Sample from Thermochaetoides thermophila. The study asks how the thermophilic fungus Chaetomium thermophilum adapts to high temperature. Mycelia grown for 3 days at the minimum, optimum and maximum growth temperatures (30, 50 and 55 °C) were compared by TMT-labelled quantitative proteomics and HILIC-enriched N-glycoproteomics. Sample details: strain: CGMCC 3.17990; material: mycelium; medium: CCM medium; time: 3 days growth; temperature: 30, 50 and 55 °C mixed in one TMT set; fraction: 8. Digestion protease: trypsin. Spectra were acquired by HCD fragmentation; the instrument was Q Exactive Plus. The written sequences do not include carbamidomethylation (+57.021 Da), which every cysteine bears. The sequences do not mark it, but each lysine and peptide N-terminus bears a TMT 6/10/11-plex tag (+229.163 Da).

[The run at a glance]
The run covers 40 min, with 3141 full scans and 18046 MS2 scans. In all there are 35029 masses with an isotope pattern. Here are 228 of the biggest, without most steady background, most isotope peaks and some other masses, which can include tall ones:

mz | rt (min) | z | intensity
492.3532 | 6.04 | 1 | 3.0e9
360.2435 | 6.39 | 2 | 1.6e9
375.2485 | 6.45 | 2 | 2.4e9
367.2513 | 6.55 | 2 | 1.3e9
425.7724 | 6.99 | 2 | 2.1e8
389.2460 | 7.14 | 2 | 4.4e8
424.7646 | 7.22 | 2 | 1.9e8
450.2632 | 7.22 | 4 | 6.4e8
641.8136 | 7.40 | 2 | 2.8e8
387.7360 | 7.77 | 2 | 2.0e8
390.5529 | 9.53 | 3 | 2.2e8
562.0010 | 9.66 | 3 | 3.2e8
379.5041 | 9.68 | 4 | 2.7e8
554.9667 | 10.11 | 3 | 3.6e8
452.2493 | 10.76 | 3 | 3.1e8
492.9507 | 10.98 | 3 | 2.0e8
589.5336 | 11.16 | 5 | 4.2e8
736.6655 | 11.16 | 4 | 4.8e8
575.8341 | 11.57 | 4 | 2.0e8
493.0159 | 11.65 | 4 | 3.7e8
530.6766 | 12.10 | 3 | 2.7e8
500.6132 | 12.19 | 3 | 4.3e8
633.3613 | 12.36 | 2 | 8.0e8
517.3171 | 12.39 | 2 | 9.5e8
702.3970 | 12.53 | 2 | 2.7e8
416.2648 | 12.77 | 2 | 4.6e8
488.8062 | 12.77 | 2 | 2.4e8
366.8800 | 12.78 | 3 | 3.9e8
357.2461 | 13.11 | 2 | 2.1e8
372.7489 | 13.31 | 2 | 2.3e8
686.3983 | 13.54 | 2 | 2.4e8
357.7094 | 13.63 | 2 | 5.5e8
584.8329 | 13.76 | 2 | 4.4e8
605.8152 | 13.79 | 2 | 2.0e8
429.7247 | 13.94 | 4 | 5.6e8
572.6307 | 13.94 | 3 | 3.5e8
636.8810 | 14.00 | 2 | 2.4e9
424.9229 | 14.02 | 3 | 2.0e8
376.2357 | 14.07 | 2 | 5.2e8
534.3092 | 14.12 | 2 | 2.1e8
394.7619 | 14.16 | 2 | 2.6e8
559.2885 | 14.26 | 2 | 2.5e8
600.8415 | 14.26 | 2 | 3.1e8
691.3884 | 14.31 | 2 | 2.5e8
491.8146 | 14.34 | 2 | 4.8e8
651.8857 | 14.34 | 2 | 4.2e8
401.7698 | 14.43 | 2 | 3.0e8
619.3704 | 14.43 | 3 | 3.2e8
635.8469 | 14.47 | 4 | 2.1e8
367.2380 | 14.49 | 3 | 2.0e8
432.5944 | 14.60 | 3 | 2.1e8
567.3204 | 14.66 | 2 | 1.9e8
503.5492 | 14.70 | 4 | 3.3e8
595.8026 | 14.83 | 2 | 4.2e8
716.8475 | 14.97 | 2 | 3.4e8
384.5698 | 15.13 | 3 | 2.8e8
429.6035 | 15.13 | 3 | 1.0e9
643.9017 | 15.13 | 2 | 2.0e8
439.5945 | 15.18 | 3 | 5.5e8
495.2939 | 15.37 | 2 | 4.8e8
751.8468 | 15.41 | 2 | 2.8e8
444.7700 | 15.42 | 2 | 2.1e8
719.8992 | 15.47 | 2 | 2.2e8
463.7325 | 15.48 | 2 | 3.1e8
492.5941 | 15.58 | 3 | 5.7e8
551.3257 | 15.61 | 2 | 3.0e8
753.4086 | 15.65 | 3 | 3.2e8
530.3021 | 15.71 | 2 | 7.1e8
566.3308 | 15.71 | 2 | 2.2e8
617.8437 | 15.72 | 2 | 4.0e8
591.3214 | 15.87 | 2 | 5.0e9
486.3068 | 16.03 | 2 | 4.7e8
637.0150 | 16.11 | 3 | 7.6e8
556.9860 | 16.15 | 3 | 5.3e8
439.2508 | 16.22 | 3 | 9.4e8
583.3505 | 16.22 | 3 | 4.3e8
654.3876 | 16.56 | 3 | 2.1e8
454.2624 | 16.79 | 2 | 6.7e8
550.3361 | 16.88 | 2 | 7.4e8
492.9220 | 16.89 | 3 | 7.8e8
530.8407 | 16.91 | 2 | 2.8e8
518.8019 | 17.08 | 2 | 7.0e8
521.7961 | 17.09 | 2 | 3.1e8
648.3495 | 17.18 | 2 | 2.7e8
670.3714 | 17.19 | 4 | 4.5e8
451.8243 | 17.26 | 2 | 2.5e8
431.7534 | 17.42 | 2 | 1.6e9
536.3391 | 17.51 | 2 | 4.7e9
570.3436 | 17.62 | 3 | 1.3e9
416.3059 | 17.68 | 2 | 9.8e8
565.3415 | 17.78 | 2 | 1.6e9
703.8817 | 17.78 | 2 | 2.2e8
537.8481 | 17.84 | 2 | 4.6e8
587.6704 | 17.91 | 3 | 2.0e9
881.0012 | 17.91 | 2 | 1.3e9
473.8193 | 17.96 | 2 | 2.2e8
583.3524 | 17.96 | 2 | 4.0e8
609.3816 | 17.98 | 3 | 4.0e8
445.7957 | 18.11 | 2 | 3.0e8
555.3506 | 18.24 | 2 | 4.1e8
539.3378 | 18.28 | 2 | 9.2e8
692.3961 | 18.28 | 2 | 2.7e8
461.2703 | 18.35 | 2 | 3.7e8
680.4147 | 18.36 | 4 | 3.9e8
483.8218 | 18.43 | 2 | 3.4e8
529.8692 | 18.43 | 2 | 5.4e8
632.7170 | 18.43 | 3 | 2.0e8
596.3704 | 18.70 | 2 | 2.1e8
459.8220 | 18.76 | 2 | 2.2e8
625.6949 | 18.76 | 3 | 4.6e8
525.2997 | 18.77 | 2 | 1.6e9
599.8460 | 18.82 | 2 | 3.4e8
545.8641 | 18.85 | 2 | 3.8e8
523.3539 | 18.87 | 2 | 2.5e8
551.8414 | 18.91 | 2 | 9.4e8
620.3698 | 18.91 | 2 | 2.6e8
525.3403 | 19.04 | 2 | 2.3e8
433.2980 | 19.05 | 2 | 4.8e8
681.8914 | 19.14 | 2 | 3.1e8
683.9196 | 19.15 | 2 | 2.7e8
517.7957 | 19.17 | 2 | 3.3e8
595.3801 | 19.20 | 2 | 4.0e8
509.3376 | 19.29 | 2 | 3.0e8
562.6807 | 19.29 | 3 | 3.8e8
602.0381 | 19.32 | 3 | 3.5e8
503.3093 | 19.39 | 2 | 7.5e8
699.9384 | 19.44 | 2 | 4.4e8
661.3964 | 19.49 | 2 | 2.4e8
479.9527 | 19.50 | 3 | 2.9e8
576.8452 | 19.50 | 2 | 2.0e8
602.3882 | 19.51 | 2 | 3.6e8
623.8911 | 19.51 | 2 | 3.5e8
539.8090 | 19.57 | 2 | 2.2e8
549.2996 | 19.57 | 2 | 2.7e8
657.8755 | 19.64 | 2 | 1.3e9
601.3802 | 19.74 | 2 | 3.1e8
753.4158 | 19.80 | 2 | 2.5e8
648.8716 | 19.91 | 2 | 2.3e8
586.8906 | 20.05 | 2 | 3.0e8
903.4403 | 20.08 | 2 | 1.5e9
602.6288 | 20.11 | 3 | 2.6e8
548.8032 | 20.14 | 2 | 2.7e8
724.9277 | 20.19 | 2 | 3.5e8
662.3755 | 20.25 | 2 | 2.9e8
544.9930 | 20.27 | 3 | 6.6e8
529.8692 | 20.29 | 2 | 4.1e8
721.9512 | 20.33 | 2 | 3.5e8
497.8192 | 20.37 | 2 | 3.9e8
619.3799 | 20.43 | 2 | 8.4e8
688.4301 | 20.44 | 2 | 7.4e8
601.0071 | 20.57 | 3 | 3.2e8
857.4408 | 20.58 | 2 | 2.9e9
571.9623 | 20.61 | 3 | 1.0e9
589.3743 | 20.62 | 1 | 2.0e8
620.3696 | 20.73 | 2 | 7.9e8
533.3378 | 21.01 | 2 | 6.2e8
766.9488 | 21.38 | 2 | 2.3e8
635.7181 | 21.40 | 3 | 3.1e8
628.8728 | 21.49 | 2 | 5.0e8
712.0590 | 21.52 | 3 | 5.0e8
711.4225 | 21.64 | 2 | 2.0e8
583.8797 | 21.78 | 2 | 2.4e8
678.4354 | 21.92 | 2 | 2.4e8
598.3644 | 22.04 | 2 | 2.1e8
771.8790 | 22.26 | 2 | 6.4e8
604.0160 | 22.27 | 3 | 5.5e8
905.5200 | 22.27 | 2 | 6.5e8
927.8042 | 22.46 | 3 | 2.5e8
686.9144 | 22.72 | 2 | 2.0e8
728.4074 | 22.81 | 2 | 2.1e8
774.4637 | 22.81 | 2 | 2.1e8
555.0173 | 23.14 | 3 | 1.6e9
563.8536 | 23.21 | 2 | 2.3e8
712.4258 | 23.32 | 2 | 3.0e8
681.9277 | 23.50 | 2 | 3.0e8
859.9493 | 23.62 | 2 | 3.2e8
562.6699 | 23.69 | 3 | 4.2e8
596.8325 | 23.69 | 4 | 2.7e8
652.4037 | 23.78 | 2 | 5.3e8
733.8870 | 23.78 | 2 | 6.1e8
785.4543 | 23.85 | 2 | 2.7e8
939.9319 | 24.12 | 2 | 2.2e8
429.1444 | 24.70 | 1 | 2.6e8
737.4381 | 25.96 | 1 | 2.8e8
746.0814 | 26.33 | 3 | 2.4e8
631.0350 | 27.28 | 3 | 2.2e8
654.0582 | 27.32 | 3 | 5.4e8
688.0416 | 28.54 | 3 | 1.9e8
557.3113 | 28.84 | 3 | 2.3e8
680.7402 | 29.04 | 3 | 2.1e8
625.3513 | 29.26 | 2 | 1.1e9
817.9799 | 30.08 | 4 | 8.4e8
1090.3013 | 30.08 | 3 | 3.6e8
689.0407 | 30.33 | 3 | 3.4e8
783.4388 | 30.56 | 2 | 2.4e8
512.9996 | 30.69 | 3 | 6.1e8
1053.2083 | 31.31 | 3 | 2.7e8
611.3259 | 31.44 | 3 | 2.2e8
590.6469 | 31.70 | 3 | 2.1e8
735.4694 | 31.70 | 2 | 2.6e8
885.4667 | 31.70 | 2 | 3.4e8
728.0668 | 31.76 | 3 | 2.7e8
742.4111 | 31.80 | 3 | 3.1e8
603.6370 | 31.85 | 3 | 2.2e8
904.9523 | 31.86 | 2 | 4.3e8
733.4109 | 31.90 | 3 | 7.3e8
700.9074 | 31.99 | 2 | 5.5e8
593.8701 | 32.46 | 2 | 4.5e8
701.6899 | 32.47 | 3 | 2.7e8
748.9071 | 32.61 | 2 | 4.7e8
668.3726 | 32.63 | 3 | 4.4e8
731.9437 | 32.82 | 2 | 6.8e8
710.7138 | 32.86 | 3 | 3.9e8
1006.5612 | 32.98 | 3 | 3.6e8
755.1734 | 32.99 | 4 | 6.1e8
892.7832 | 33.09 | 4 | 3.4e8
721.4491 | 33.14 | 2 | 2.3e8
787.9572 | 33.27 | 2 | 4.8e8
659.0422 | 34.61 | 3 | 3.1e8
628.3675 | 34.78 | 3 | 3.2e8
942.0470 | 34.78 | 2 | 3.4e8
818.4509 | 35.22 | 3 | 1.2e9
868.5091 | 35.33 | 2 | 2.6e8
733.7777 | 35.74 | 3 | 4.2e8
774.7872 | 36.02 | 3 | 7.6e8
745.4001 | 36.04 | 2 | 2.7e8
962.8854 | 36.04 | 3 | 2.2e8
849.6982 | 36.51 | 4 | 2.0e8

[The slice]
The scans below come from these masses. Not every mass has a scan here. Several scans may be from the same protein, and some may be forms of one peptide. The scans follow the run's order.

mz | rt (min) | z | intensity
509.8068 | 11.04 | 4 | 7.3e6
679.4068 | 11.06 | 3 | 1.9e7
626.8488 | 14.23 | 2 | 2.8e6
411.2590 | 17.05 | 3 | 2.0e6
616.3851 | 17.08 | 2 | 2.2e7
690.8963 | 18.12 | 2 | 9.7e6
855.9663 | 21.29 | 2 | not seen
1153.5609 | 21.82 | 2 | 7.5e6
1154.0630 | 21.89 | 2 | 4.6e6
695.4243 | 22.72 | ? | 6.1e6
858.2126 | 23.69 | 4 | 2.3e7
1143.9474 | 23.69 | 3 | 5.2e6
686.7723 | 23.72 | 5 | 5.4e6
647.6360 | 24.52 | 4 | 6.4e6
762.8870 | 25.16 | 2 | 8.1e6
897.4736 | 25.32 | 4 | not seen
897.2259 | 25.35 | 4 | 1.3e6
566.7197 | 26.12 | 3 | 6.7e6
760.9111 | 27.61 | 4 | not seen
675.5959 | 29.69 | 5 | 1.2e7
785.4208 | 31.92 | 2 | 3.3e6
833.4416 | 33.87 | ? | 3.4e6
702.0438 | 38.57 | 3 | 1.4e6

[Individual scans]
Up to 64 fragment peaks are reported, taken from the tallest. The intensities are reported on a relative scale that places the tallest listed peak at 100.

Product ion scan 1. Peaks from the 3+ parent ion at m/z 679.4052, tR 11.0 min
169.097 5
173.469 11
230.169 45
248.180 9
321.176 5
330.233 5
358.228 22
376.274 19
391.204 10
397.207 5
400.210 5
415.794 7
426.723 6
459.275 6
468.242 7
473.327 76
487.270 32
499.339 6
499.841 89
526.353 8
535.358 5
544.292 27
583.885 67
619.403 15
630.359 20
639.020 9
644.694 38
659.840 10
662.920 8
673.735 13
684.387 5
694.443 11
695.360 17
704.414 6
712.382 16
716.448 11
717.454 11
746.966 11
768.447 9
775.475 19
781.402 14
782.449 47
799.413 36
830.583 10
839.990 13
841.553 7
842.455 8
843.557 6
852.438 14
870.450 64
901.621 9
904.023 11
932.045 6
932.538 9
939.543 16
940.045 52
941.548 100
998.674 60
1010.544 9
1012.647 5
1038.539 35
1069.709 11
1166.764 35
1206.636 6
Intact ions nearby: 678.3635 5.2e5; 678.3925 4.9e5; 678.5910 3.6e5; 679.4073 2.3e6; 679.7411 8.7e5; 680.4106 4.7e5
Ranked matches:
#1 QEGPASAPAPAKPK - 99%
From: Actin cytoskeleton-regulatory complex protein SLA1 (CTHT_0003190, G0RZJ6, Chaetomium thermophilum)
Fragment annotation: 499.841: y5(2+), 473.327: y2, 583.885: y7(2+), 870.450: b7, 998.674: y5, 782.449: b12(2+), 230.169: tag ion, 799.413: b6, 1166.764: y7, 1038.539: b9, 487.270: b2, 544.292: b3, 358.228: b1, 775.475: y12(2+), 376.274: y1, 695.360: b5-NH3, 712.382: b5, 619.403: y8(2+), 852.438: b7-H2O, 781.402: b6-H2O, 839.990: y13(2+), 673.735: precursor-NH3(3+), 694.443: internal PAPAK, 746.966: y11(2+), 1069.709: y6, 830.583: y3, 1010.544: a9, 901.621: y4, 526.353: internal PAK, 662.920: y9(2+), 842.455: a7, 415.794: y3(2+), 459.275: a2, 1206.636: b11, 169.097: internal PA, 330.233: a1, 535.358: y6(2+), 684.387: a5

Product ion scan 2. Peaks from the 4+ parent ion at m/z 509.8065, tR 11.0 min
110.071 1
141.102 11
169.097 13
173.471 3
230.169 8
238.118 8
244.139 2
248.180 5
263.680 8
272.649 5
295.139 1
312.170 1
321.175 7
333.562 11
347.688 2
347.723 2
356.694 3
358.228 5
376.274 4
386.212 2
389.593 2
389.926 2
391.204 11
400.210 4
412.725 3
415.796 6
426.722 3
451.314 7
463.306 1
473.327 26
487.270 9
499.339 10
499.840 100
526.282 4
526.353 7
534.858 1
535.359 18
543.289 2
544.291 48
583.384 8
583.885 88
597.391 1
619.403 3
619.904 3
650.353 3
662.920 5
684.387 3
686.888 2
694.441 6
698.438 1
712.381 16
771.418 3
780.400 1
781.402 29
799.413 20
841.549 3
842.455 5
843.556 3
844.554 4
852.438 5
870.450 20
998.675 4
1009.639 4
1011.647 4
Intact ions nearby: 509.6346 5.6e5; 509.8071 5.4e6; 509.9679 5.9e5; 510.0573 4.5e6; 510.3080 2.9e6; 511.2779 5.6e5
The same neutral mass as scan 1, in a different charge state and at about the same time. Recurring here: that scan's y2, y3(2+), y5, y5(2+), y6(2+), y7(2+), y8(2+) and y9(2+).
Ranked matches:
#1 QEGPASAPAPAKPK - 99%
From: Actin cytoskeleton-regulatory complex protein SLA1 (CTHT_0003190, G0RZJ6, Chaetomium thermophilum)
Fragment annotation: 499.840: y5(2+), 583.885: y7(2+), 544.291: b3, 781.402: b6-H2O, 473.327: y2, 870.450: b7, 799.413: b6, 535.359: y6(2+), 712.381: b5, 169.097: internal PA, 141.102: internal PA-CO, 333.562: y5(3+), 487.270: b2, 230.169: tag ion, 451.314: y4(2+), 526.353: internal PAK, 694.441: internal PAPAK, 415.796: y3(2+), 842.455: a7, 662.920: y9(2+), 852.438: b7-H2O, 358.228: b1, 998.675: y5, 526.282: b3-H2O, 376.274: y1, 684.387: a5, 619.904: y8(2+) M+1, 619.403: y8(2+), 771.418: a6, 389.926: y7(3+) M+1, 389.593: y7(3+), 698.438: y10(2+), 597.391: internal APAK

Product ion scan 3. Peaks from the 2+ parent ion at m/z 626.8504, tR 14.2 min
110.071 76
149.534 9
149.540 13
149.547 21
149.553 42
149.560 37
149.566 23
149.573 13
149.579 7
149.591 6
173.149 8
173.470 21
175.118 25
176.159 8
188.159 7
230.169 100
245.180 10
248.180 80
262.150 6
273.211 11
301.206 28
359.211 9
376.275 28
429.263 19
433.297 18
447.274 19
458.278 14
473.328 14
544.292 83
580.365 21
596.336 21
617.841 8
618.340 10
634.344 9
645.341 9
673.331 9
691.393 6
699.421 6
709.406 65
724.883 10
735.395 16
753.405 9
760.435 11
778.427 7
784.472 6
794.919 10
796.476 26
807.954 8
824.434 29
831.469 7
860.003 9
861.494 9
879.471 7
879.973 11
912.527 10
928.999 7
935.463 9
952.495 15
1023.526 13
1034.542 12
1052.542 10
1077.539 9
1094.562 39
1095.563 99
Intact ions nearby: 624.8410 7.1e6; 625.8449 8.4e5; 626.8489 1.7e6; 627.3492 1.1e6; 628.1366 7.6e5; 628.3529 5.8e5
Ranked matches:
#1 AQN(deam)EFGK - 99%
From: Gylcosyl hydrolase 115 C-terminal domain-containing protein (CTHT_0018210, G0S2R7, Chaetomium thermophilum)
Fragment annotation: 230.169: tag ion, 544.292: b3, 709.406: y4, 824.434: y5, 376.275: y1, 301.206: b1, 580.365: y3, 429.263: b2, 433.297: y2, 952.495: y6, 273.211: a1, 618.340: precursor-NH3(2+), 673.331: b4, 935.463: y6-NH3, 645.341: a4, 617.841: precursor-H2O(2+), 691.393: y4-H2O

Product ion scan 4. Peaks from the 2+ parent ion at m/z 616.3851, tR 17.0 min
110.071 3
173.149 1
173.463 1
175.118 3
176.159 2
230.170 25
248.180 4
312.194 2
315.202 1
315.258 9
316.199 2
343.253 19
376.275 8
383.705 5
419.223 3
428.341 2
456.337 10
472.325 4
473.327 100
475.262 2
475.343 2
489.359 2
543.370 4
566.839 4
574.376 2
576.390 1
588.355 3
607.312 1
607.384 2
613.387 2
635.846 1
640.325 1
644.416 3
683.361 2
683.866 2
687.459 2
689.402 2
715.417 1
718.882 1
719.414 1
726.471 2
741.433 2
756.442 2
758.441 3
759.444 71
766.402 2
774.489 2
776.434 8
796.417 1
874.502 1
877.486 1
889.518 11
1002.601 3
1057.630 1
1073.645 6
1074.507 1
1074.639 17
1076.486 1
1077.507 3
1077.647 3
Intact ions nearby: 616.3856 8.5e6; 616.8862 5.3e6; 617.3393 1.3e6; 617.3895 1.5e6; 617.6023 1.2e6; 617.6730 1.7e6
Ranked matches:
#1 IISTDPK - 95%
From: Gylcosyl hydrolase 115 C-terminal domain-containing protein (CTHT_0018210, G0S2R7, Chaetomium thermophilum)
Fragment annotation: 473.327: y2, 759.444: b5, 230.170: tag ion, 343.253: b1, 889.518: y6, 456.337: b2, 315.258: a1, 376.275: y1, 776.434: y5, 543.370: b3, 644.416: b4, 588.355: y3, 607.384: precursor-H2O(2+), 689.402: y4, 741.433: b5-H2O, 428.341: a2

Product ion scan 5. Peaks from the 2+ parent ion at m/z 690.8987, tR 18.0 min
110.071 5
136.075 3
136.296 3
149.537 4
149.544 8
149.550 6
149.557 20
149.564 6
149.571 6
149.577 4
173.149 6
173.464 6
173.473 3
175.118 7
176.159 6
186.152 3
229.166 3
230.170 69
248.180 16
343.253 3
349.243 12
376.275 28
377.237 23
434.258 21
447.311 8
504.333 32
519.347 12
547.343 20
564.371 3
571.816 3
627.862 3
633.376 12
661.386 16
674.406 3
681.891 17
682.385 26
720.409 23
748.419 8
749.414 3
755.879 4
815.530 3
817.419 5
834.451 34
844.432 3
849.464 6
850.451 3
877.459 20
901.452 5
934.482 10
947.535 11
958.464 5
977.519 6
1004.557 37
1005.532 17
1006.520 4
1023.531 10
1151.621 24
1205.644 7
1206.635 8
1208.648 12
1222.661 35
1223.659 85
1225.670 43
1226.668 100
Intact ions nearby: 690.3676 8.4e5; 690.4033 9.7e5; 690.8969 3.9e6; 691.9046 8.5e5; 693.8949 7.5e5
Ranked matches:
#1 FGINSEGAK - 99%
From: Actin cytoskeleton-regulatory complex protein SLA1 (CTHT_0003190, G0RZJ6, Chaetomium thermophilum)
Fragment annotation: 230.170: tag ion, 1004.557: y8, 834.451: y6, 504.333: y3, 376.275: y1, 682.385: precursor-NH3(2+), 377.237: b1, 720.409: y5, 434.258: b2, 877.459: b6, 547.343: b3, 681.891: precursor-H2O(2+), 661.386: b4, 519.347: a3, 633.376: y4, 349.243: a1, 947.535: y7, 934.482: b7, 748.419: b5, 447.311: y2, 849.464: a6, 817.419: y6-NH3

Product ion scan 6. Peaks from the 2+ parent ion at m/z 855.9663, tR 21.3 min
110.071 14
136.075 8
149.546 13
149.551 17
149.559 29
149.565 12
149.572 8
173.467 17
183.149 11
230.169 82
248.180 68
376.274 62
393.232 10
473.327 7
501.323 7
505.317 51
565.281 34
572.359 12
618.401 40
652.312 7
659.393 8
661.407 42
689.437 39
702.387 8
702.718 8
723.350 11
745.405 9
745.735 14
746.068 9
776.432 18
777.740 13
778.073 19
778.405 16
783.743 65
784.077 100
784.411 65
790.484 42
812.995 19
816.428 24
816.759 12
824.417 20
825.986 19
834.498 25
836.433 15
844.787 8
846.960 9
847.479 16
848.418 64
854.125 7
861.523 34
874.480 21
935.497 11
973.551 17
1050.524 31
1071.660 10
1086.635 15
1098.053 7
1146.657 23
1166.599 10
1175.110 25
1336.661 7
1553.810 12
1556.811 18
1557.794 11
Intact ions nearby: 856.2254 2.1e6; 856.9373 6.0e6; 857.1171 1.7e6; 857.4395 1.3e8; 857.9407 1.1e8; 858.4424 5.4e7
Ranked matches:
#1 YGDSALVDGVQ(deam)K - 99%
From: acetyl-CoA C-acetyltransferase (CTHT_0054890, G0SBV1, Chaetomium thermophilum)
Fragment annotation: 230.169: tag ion, 376.274: y1, 505.317: y2, 661.407: y4, 565.281: b3, 1050.524: b8, 1146.657: y9, 776.432: y5, 836.433: b6, 723.350: b5, 935.497: b7, 393.232: b1, 846.960: precursor-H2O(2+), 136.075: imm. Y, 652.312: b4

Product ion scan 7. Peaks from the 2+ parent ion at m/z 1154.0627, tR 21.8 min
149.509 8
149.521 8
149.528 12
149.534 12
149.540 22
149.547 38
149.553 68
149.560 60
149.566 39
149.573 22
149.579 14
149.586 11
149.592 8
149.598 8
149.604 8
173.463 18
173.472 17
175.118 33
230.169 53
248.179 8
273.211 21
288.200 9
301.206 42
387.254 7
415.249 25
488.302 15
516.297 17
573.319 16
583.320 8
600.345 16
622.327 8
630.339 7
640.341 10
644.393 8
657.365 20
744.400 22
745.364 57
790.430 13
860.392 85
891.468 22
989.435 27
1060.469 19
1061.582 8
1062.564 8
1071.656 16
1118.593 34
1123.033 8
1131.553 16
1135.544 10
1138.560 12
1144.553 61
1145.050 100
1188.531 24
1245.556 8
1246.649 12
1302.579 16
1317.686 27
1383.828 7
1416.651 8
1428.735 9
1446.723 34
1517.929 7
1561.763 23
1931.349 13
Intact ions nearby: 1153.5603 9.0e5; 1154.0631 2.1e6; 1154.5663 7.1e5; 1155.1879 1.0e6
Ranked matches:
#1 ANTGGDDEAQGGLFSGPGGTLR at M+1 - 99%
From: Actin cytoskeleton-regulatory complex protein SLA1 (CTHT_0003190, G0RZJ6, Chaetomium thermophilum)
Fragment annotation: 1145.050: precursor-NH3(2+), 860.392: b7, 1144.553: precursor-H2O(2+), 745.364: b6, 230.169: tag ion, 301.206: b1, 1446.723: y15, 1118.593: y12, 175.118: y1, 1317.686: y14, 989.435: b8, 415.249: b2, 1188.531: b10, 1561.763: y16, 744.400: y8, 891.468: y9, 273.211: a1, 657.365: y7, 1060.469: b9, 516.297: b3, 573.319: b4, 1302.579: b12, 600.345: y6, 488.302: a3, 1246.649: y13, 640.341: y7-NH3, 288.200: y2, 583.320: y6-NH3, 1061.582: y11, 1245.556: b11, 387.254: a2, 630.339: b5

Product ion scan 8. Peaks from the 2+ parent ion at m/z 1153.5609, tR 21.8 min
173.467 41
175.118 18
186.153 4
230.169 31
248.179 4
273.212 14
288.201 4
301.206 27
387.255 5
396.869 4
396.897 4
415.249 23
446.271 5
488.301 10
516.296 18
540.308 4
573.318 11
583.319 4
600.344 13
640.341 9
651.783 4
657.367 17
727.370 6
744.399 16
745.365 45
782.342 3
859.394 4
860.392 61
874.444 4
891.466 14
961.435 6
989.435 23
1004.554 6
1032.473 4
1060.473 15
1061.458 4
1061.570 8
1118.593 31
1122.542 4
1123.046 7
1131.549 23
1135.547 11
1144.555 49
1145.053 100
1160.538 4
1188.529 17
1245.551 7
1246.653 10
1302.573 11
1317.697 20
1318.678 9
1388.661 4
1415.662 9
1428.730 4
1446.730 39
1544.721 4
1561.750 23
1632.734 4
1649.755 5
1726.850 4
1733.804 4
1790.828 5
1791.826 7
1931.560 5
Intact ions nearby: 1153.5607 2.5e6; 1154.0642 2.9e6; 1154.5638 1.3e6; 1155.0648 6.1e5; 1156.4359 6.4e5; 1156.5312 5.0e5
Ranked matches:
#1 ANTGGDDEAQGGLFSGPGGTLR - 99%
From: Actin cytoskeleton-regulatory complex protein SLA1 (CTHT_0003190, G0RZJ6, Chaetomium thermophilum)
Fragment annotation: 1145.053: precursor-NH3(2+), 860.392: b7, 1144.555: precursor-H2O(2+), 745.365: b6, 1446.730: y15, 230.169: tag ion, 1118.593: y12, 301.206: b1, 1561.750: y16, 989.435: b8, 415.249: b2, 1317.697: y14, 175.118: y1, 516.296: b3, 657.367: y7, 1188.529: b10, 744.399: y8, 1060.473: b9, 273.212: a1, 891.466: y9, 600.344: y6, 1302.573: b12, 573.318: b4, 488.301: a3, 1246.653: y13, 640.341: y7-NH3, 1415.662: b13, 1061.570: y11, 1245.551: b11, 1791.826: y19 M+1, 961.435: a8, 1004.554: y10, 387.255: a2, 1790.828: y19, 446.271: y4, 1649.755: b15, 874.444: y9-NH3, 583.319: y6-NH3, 288.201: y2, 1160.538: a10, 1632.734: b15-NH3, 1544.721: b14-H2O, 1032.473: a9, 1428.730: y15-H2O, 1733.804: y18

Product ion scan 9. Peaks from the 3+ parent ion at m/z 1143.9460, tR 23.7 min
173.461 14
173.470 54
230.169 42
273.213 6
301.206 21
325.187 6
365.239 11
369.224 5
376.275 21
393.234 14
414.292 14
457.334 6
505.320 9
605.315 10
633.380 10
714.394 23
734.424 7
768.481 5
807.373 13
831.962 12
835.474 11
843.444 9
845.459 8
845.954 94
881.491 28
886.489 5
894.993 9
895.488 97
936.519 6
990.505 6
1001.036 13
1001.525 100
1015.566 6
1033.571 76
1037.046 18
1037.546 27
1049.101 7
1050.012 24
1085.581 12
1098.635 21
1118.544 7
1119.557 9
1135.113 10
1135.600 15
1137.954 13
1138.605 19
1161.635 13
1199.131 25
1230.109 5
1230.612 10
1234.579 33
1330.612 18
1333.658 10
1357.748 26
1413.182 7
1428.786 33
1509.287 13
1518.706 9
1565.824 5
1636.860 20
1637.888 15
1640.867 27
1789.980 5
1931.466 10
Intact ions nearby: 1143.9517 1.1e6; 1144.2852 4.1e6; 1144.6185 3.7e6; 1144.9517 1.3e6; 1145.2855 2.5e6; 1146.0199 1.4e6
Ranked matches:
#1 AIGQDEFEDVKVPDAPVQPTTTQEK - 99%
From: Cytochrome c oxidase assembly factor 3 (CTHT_0073260, G0SHT1, Chaetomium thermophilum)
Fragment annotation: 1001.525: b14(2+), 895.488: b12(2+), 845.954: b11(2+), 1033.571: y7, 230.169: tag ion, 1428.786: y11, 1234.579: b9, 1037.546: b15(2+) M+1, 1640.867: y13, 1357.748: y10, 1199.131: b18(2+), 714.394: b5, 301.206: b1, 376.275: y1, 1098.635: y16(2+), 1037.046: b15(2+), 414.292: b2, 1137.954: precursor-H2O(3+), 1161.635: y8, 1085.581: b16(2+), 835.474: y5, 1333.658: b10, 1135.113: b17(2+), 633.380: y3, 843.444: b6, 505.320: y2, 1119.557: b8, 734.424: y4, 1049.101: y15(2+), 990.505: b7, 457.334: internal VK, 273.213: a1, 936.519: y6, 325.187: internal PVQ, 1015.566: y7-H2O, 1789.980: b12, 886.489: b12-H2O(2+)

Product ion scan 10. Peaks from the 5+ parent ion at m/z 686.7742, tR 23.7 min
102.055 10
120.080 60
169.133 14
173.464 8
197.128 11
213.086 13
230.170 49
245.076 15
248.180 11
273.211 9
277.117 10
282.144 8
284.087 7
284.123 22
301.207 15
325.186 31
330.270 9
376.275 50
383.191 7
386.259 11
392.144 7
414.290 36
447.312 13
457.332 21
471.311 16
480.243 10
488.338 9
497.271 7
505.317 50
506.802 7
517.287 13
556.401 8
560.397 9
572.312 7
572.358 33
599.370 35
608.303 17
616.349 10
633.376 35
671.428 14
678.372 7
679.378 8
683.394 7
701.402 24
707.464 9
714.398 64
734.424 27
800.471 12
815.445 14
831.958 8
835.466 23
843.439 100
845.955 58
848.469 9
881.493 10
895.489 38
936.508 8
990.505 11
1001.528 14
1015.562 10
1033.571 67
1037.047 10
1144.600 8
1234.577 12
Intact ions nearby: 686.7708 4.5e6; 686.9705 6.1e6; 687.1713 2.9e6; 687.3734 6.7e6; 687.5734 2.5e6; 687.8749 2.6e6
The same neutral mass as scan 9, in a different charge state and at about the same time. Recurring here: scan 9's b14(2+), b15(2+), y1, y2, y3, y4, y5 and y7.
Ranked matches:
#1 AIGQDEFEDVKVPDAPVQPTTTQEK - 99%
From: Cytochrome c oxidase assembly factor 3 (CTHT_0073260, G0SHT1, Chaetomium thermophilum)
Fragment annotation: 843.439: b6, 1033.571: y7, 714.398: b5, 120.080: imm. F, 845.955: b11(2+), 505.317: y2, 376.275: y1, 230.170: tag ion, 895.489: b12(2+), 414.290: b2, 599.370: b4, 633.376: y3, 572.358: internal DVK, 325.186: internal PVQ, 734.424: y4, 701.402: internal EDVK, 835.466: y5, 284.123: internal PDA, 457.332: internal VK, 608.303: internal PDAPVQ, 471.311: b3, 245.076: internal DE, 301.207: b1, 1001.528: b14(2+), 671.428: internal DVKV, 815.445: a6, 169.133: internal VP-CO, 517.287: y7(2+), 213.086: internal PD, 1234.577: b9, 990.505: b7, 197.128: internal VP, 1015.562: y7-H2O, 616.349: y3-NH3, 480.243: internal PDAPV, 277.117: internal EF, 102.055: imm. E, 1037.047: b15(2+), 273.211: a1, 1144.600: y8-NH3, 556.401: internal VKV, 679.378: y10(2+), 572.312: y8-H2O(2+), 392.144: internal DEF, 383.191: internal VPDA

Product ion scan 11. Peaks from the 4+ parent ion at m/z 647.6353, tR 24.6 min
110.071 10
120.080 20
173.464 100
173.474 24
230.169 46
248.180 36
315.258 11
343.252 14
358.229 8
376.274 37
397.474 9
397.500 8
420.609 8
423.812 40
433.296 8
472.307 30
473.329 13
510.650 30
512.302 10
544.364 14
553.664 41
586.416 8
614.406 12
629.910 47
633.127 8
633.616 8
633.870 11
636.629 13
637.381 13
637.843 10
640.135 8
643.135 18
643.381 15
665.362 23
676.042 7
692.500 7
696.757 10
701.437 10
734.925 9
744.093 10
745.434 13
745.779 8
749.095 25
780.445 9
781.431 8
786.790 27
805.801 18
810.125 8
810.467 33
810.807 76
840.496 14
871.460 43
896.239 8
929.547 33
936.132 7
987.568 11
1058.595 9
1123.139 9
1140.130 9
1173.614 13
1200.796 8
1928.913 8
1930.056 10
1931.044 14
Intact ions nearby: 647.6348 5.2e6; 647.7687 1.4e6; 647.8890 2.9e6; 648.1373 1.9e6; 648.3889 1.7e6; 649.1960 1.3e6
Ranked matches:
#1 LTGISLDEDRPLSDLKK - 99%
From: Actin cytoskeleton-regulatory complex protein SLA1 (CTHT_0003190, G0RZJ6, Chaetomium thermophilum)
Fragment annotation: 629.910: y7(2+), 230.169: tag ion, 871.460: b14(2+), 553.664: y10(3+), 423.812: y3(2+), 376.274: y1, 929.547: b7, 510.650: y9(3+), 472.307: y8(3+), 749.095: y16(3+), 665.362: b10(2+), 643.135: precursor-H2O(4+), 643.381: precursor-NH3(4+), 343.252: b1, 473.329: a3, 1173.614: b9, 614.406: b4, 315.258: a1, 987.568: y13(2+), 701.437: b5, 1123.139: y16(2+), 1058.595: b8

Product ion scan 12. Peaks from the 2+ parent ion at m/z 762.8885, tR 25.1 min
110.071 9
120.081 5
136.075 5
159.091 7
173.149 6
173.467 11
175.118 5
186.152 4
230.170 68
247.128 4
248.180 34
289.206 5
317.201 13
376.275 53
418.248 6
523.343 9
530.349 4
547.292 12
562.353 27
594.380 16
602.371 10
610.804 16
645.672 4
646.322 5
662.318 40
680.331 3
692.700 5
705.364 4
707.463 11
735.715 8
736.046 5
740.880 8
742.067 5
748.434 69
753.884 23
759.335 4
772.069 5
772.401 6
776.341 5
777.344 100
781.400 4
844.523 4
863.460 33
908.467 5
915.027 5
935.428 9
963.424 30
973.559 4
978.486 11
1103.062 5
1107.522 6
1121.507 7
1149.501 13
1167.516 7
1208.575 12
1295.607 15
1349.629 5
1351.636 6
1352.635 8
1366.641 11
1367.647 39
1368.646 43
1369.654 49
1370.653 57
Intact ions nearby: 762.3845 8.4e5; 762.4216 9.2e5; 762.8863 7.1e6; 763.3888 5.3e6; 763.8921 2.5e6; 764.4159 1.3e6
Ranked matches:
#1 STEDDWWK - 99%
From: Actin cytoskeleton-regulatory complex protein SLA1 (CTHT_0003190, G0RZJ6, Chaetomium thermophilum)
Fragment annotation: 777.344: b5, 748.434: y3, 230.170: tag ion, 376.275: y1, 662.318: b4, 863.460: y4, 963.424: b6, 562.353: y2, 753.884: precursor-H2O(2+), 317.201: b1, 1149.501: b7, 1208.575: y7, 547.292: b3, 978.486: y5, 935.428: a6, 1121.507: a7, 159.091: imm. W, 418.248: b2, 1107.522: y6, 289.206: a1, 759.335: b5-H2O

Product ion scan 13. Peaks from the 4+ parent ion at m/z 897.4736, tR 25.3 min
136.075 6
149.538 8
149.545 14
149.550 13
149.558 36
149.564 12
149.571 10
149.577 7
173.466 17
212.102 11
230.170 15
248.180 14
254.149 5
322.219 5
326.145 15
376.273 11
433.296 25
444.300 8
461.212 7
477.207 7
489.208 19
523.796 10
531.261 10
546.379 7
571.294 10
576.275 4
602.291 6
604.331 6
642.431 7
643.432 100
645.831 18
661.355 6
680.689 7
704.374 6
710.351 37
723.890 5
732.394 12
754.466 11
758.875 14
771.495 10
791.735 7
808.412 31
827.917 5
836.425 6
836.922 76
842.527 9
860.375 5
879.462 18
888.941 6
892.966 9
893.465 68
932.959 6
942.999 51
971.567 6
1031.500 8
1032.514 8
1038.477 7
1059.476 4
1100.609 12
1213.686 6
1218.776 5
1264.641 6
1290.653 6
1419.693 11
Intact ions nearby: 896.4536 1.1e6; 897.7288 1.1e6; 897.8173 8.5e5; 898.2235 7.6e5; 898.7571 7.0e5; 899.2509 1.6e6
Ranked matches:
#1 KASADDEDEPVGLVPNNYIEEAQPIGK at M+1 - 40%
#2 KASADDEDEPVGLVPNN(deam)YIEEAQPIGK - 30%
#3 KASADDEDEPVGLVPN(deam)NYIEEAQPIGK - 25%
The extra dalton could be deamidation or an isotope peak.
From: Actin cytoskeleton-regulatory complex protein SLA1 (CTHT_0003190, G0RZJ6, Chaetomium thermophilum)
Fragment annotation (top candidate): 643.432: y4, 836.922: b12(2+), 893.465: b13(2+), 942.999: b14(2+), 710.351: b9(2+), 808.412: b11(2+), 433.296: y2, 489.208: internal PNNY, 645.831: b8(2+), 326.145: internal PNN, 230.170: tag ion, 758.875: b10(2+), 1100.609: y8, 1419.693: b9, 754.466: y5-NH3, 376.273: y1, 212.102: internal PN, 523.796: b6(2+), 771.495: y5, 892.966: precursor-NH3(4+), 842.527: y6, 546.379: y3, 136.075: imm. Y, 971.567: y7, 602.291: internal PNNYI, 1290.653: b8, 1213.686: y9, 322.219: y4(2+), 254.149: internal PVG, 827.917: b12-H2O(2+)

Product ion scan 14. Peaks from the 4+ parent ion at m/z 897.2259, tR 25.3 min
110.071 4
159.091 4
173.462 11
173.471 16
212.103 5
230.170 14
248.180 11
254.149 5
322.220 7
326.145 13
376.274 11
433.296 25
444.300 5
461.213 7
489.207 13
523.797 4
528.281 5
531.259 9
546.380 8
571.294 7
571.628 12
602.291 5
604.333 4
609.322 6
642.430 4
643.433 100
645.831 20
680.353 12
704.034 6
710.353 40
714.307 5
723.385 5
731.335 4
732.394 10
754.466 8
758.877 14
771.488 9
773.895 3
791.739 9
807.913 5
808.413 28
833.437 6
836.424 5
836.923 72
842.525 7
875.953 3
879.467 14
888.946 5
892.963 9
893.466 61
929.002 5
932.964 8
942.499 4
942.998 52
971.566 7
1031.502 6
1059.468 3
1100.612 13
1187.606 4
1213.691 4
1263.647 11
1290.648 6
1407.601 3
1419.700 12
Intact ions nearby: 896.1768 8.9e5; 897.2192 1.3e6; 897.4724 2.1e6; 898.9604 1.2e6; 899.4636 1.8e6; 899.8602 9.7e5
Ranked matches:
#1 KASADDEDEPVGLVPNNYIEEAQPIGK - 99%
From: Actin cytoskeleton-regulatory complex protein SLA1 (CTHT_0003190, G0RZJ6, Chaetomium thermophilum)
Fragment annotation: 643.433: y4, 836.923: b12(2+), 893.466: b13(2+), 942.998: b14(2+), 710.353: b9(2+), 808.413: b11(2+), 433.296: y2, 645.831: b8(2+), 758.877: b10(2+), 230.170: tag ion, 489.207: internal PNNY, 1100.612: y8, 326.145: internal PNN, 1419.700: b9, 376.274: y1, 771.488: y5, 892.963: precursor-NH3(4+), 754.466: y5-NH3, 546.380: y3, 322.220: y4(2+), 842.525: y6, 971.566: y7, 1290.648: b8, 602.291: internal PNNYI, 212.103: internal PN, 254.149: internal PVG, 731.335: internal PNNYIE, 1213.691: y9, 523.797: b6(2+)

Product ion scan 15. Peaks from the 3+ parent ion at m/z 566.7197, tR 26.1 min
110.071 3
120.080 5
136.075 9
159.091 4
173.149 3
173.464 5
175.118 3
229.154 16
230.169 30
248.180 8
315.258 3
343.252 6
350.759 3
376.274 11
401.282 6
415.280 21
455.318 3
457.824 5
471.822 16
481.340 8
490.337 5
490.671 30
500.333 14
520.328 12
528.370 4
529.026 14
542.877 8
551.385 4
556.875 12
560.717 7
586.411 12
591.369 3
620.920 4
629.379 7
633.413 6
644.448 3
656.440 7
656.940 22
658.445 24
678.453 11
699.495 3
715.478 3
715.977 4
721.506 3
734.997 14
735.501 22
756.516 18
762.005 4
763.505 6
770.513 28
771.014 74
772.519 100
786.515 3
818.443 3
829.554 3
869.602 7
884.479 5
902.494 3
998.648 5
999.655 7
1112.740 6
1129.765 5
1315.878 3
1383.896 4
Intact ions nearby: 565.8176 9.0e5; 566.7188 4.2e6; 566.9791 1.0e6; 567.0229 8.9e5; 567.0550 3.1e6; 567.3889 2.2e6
Ranked matches:
#1 LKELGIKPL - 99%
From: acetyl-CoA C-acetyltransferase (CTHT_0054890, G0SBV1, Chaetomium thermophilum)
Fragment annotation: 230.169: tag ion, 735.501: b7(2+), 415.280: b3(2+), 756.516: y5, 229.154: y2, 471.822: b4(2+), 500.333: b5(2+), 556.875: b6(2+), 586.411: y3, 678.453: y8(2+), 869.602: y6, 999.655: b5, 560.717: precursor-H2O(3+), 1112.740: b6, 343.252: b1, 998.648: y7, 528.370: internal GIK, 699.495: y4, 350.759: b2(2+), 829.554: b3, 315.258: a1

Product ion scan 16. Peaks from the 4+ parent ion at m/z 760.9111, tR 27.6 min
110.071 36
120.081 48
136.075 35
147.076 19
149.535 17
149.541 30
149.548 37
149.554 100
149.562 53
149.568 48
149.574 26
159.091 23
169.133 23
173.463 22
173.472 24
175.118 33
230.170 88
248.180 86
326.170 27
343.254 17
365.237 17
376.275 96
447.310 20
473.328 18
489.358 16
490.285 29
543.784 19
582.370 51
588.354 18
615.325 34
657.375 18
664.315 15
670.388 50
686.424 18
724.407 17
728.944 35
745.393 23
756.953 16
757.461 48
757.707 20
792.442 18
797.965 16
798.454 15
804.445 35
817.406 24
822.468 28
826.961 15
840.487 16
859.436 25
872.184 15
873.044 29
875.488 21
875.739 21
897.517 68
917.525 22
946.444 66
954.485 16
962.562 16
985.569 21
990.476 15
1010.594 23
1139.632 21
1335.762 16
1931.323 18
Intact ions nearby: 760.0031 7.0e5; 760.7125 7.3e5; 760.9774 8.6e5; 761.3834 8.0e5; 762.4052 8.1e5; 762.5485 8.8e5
Ranked matches: not identified

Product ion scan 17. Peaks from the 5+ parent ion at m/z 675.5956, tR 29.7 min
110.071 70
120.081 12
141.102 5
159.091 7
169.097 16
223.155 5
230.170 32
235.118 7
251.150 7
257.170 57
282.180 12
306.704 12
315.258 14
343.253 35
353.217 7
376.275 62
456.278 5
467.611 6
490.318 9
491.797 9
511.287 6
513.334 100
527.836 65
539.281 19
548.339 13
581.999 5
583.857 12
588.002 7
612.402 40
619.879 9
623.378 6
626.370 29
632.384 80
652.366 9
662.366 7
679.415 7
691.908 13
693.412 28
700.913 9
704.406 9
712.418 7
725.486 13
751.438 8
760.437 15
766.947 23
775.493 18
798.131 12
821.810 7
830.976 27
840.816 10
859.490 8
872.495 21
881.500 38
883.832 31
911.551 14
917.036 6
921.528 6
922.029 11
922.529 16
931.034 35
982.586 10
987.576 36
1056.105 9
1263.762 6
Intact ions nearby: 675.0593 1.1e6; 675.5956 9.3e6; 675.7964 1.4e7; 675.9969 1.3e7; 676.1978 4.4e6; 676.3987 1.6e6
Ranked matches:
#1 LPADAKPSFFQTVLHPALAGEIVHK - 99%
From: Gylcosyl hydrolase 115 C-terminal domain-containing protein (CTHT_0018210, G0S2R7, Chaetomium thermophilum)
Fragment annotation: 513.334: y2, 632.384: y10(2+), 110.071: imm. H, 527.836: b6(2+), 376.275: y1, 257.170: y2(2+), 612.402: y3, 881.500: b12(2+), 987.576: b14(2+), 931.034: b13(2+), 343.253: b1, 230.170: tag ion, 883.832: b21(3+), 626.370: b4, 693.412: b9(2+), 830.976: b11(2+), 766.947: b10(2+), 872.495: b12-H2O(2+), 539.281: internal PALAGE, 922.529: b13-NH3(2+), 169.097: internal PA, 760.437: b17(3+), 911.551: y6, 315.258: a1, 691.908: y11-H2O(2+), 725.486: y4, 548.339: y8(2+), 120.081: imm. F, 282.180: internal PAL, 583.857: y9(2+), 798.131: b18(3+), 306.704: y3(2+), 922.029: b13-H2O(2+), 840.816: b20(3+), 982.586: y7, 700.913: y11(2+), 619.879: b8(2+), 491.797: y7(2+), 1056.105: b15(2+), 704.406: b15(3+), 251.150: internal LH, 821.810: b19(3+), 235.118: internal HP, 712.418: internal PADAK, 353.217: internal PALA, 1263.762: y10, 467.611: y11(3+), 623.378: y10-H2O(2+), 456.278: y6(2+), 141.102: internal PA-CO, 223.155: internal LH-CO

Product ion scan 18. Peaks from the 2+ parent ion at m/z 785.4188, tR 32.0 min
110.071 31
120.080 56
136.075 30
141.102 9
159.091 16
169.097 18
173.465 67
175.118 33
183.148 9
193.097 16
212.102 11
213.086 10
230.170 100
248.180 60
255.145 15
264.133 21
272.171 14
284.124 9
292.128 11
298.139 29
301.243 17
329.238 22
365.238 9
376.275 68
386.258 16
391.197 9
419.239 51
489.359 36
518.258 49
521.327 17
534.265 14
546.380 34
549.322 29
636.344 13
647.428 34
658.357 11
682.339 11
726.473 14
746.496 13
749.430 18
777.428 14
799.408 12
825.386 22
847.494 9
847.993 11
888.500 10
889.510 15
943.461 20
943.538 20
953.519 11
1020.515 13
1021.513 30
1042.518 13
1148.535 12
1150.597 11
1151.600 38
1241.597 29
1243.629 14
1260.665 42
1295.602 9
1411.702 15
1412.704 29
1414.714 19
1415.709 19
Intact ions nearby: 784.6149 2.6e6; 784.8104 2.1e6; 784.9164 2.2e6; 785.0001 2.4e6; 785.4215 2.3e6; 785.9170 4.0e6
Ranked matches:
#1 VGYPLEFDFPR at M+1 - 99%
From: ubiquitinyl hydrolase 1 (CTHT_0063590, G0SEF8, Chaetomium thermophilum)
Fragment annotation: 230.170: tag ion, 120.080: imm. F, 419.239: y3, 1151.600: b8 M+1, 175.118: y1, 136.075: imm. Y, 1021.513: y8 M+1, 549.322: b3, 329.238: b1, 301.243: a1, 521.327: a3, 386.258: b2, 889.510: b6 M+1, 255.145: y2-NH3, 534.265: y4, 272.171: y2, 1020.515: y8, 1150.597: b8, 888.500: b6

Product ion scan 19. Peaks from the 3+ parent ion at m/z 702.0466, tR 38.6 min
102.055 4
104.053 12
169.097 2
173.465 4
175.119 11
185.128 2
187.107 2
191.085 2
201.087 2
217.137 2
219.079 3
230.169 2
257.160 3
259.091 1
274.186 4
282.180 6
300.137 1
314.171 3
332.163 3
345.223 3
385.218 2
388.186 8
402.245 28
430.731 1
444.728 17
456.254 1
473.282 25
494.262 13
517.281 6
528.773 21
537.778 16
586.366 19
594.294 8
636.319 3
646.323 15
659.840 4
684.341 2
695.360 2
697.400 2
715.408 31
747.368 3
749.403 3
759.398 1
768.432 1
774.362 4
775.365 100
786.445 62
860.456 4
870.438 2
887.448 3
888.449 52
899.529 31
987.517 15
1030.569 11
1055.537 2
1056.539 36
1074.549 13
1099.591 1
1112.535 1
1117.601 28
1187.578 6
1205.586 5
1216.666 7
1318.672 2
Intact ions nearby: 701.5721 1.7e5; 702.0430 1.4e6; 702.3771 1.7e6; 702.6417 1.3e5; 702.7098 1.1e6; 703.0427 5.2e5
Ranked matches:
#1 DTAEEIVSMLAELAGAVR - 90%
From: Actin cytoskeleton-regulatory complex protein SLA1 (CTHT_0003190, G0RZJ6, Chaetomium thermophilum)
Fragment annotation: 775.365: b5, 786.445: y8, 888.449: b6, 1056.539: b8-H2O, 899.529: y9, 715.408: y7, 402.245: y4, 1117.601: y11, 473.282: y5, 586.366: y6, 987.517: b7, 646.323: b4, 1074.549: b8, 104.053: imm. M, 1030.569: y10, 175.119: y1, 1216.666: y12, 1187.578: b9-H2O, 517.281: b3, 1205.586: b9, 274.186: y2, 860.456: a6, 102.055: imm. E, 345.223: y3, 257.160: y2-NH3, 747.368: a5, 219.079: internal SM, 332.163: internal SML, 314.171: internal LAE, 187.107: internal VS, 191.085: internal SM-CO, 697.400: y7-H2O, 870.438: b6-H2O, 185.128: internal LA, 169.097: internal VS-H2O, 1318.672: b10, 201.087: internal AE, 385.218: y4-NH3, 230.169: tag ion, 456.254: y5-NH3, 1099.591: y11-H2O, 768.432: y8-H2O, 259.091: internal EE
Probable second peptide in the scan: ADGYILEGEELAFYQR/3 at m/z 701.69, with 636.319: b4, 684.341: y5, 749.403: b5, 1112.535: y9

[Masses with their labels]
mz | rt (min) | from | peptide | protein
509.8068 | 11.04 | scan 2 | QEGPASAPAPAKPK | Actin cytoskeleton-regulatory complex protein SLA1 (G0RZJ6)
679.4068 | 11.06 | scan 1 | QEGPASAPAPAKPK | Actin cytoskeleton-regulatory complex protein SLA1 (G0RZJ6)
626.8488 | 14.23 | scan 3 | AQN(deam)EFGK | Gylcosyl hydrolase 115 C-terminal domain-containing protein (G0S2R7)
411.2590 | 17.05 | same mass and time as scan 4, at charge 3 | IISTDPK | Gylcosyl hydrolase 115 C-terminal domain-containing protein (G0S2R7)
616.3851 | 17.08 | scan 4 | IISTDPK | Gylcosyl hydrolase 115 C-terminal domain-containing protein (G0S2R7)
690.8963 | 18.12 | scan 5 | FGINSEGAK | Actin cytoskeleton-regulatory complex protein SLA1 (G0RZJ6)
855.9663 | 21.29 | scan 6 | YGDSALVDGVQ(deam)K | acetyl-CoA C-acetyltransferase (G0SBV1)
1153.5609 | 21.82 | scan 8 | ANTGGDDEAQGGLFSGPGGTLR | Actin cytoskeleton-regulatory complex protein SLA1 (G0RZJ6)
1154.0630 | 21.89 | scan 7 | ANTGGDDEAQGGLFSGPGGTLR at M+1 | Actin cytoskeleton-regulatory complex protein SLA1 (G0RZJ6)
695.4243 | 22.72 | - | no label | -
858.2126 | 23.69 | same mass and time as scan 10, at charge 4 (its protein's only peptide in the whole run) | AIGQDEFEDVKVPDAPVQPTTTQEK | Cytochrome c oxidase assembly factor 3 (G0SHT1) (rests on one peptide)
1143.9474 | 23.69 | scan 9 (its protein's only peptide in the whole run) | AIGQDEFEDVKVPDAPVQPTTTQEK | Cytochrome c oxidase assembly factor 3 (G0SHT1) (rests on one peptide)
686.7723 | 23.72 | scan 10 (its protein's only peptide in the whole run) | AIGQDEFEDVKVPDAPVQPTTTQEK | Cytochrome c oxidase assembly factor 3 (G0SHT1) (rests on one peptide)
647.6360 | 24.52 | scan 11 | LTGISLDEDRPLSDLKK | Actin cytoskeleton-regulatory complex protein SLA1 (G0RZJ6)
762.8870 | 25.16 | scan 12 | STEDDWWK | Actin cytoskeleton-regulatory complex protein SLA1 (G0RZJ6)
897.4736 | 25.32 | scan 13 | KASADDEDEPVGLVPNNYIEEAQPIGK at M+1 (uncertain) | Actin cytoskeleton-regulatory complex protein SLA1 (G0RZJ6)
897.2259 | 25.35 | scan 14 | KASADDEDEPVGLVPNNYIEEAQPIGK | Actin cytoskeleton-regulatory complex protein SLA1 (G0RZJ6)
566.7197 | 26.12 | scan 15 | LKELGIKPL | acetyl-CoA C-acetyltransferase (G0SBV1)
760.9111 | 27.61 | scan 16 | no label | -
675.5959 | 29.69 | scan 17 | LPADAKPSFFQTVLHPALAGEIVHK | Gylcosyl hydrolase 115 C-terminal domain-containing protein (G0S2R7)
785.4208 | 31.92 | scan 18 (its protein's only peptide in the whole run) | VGYPLEFDFPR at M+1 | ubiquitinyl hydrolase 1 (G0SEF8) (rests on one peptide)
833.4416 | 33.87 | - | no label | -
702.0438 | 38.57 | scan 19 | DTAEEIVSMLAELAGAVR | Actin cytoskeleton-regulatory complex protein SLA1 (G0RZJ6)

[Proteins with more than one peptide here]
- Scans 1, 2, 5, 7, 8, 11, 12, 13, 14 and 19: 7 peptides of Actin cytoskeleton-regulatory complex protein SLA1 (CTHT_0003190, G0RZJ6, Chaetomium thermophilum). These scans cover residues 35-42, 46-72, 383-400, 643-659, 756-777, 816-829 and 1233-1241 of its 1265 residues.
- Scans 3, 4 and 17: 3 peptides of Gylcosyl hydrolase 115 C-terminal domain-containing protein (CTHT_0018210, G0S2R7, Chaetomium thermophilum). These scans cover residues 25-31, 317-323 and 603-627 of its 1073 residues.
- Scans 6 and 15: 2 peptides of acetyl-CoA C-acetyltransferase (CTHT_0054890, G0SBV1, Chaetomium thermophilum). These scans cover residues 138-149 and 269-277 of its 398 residues.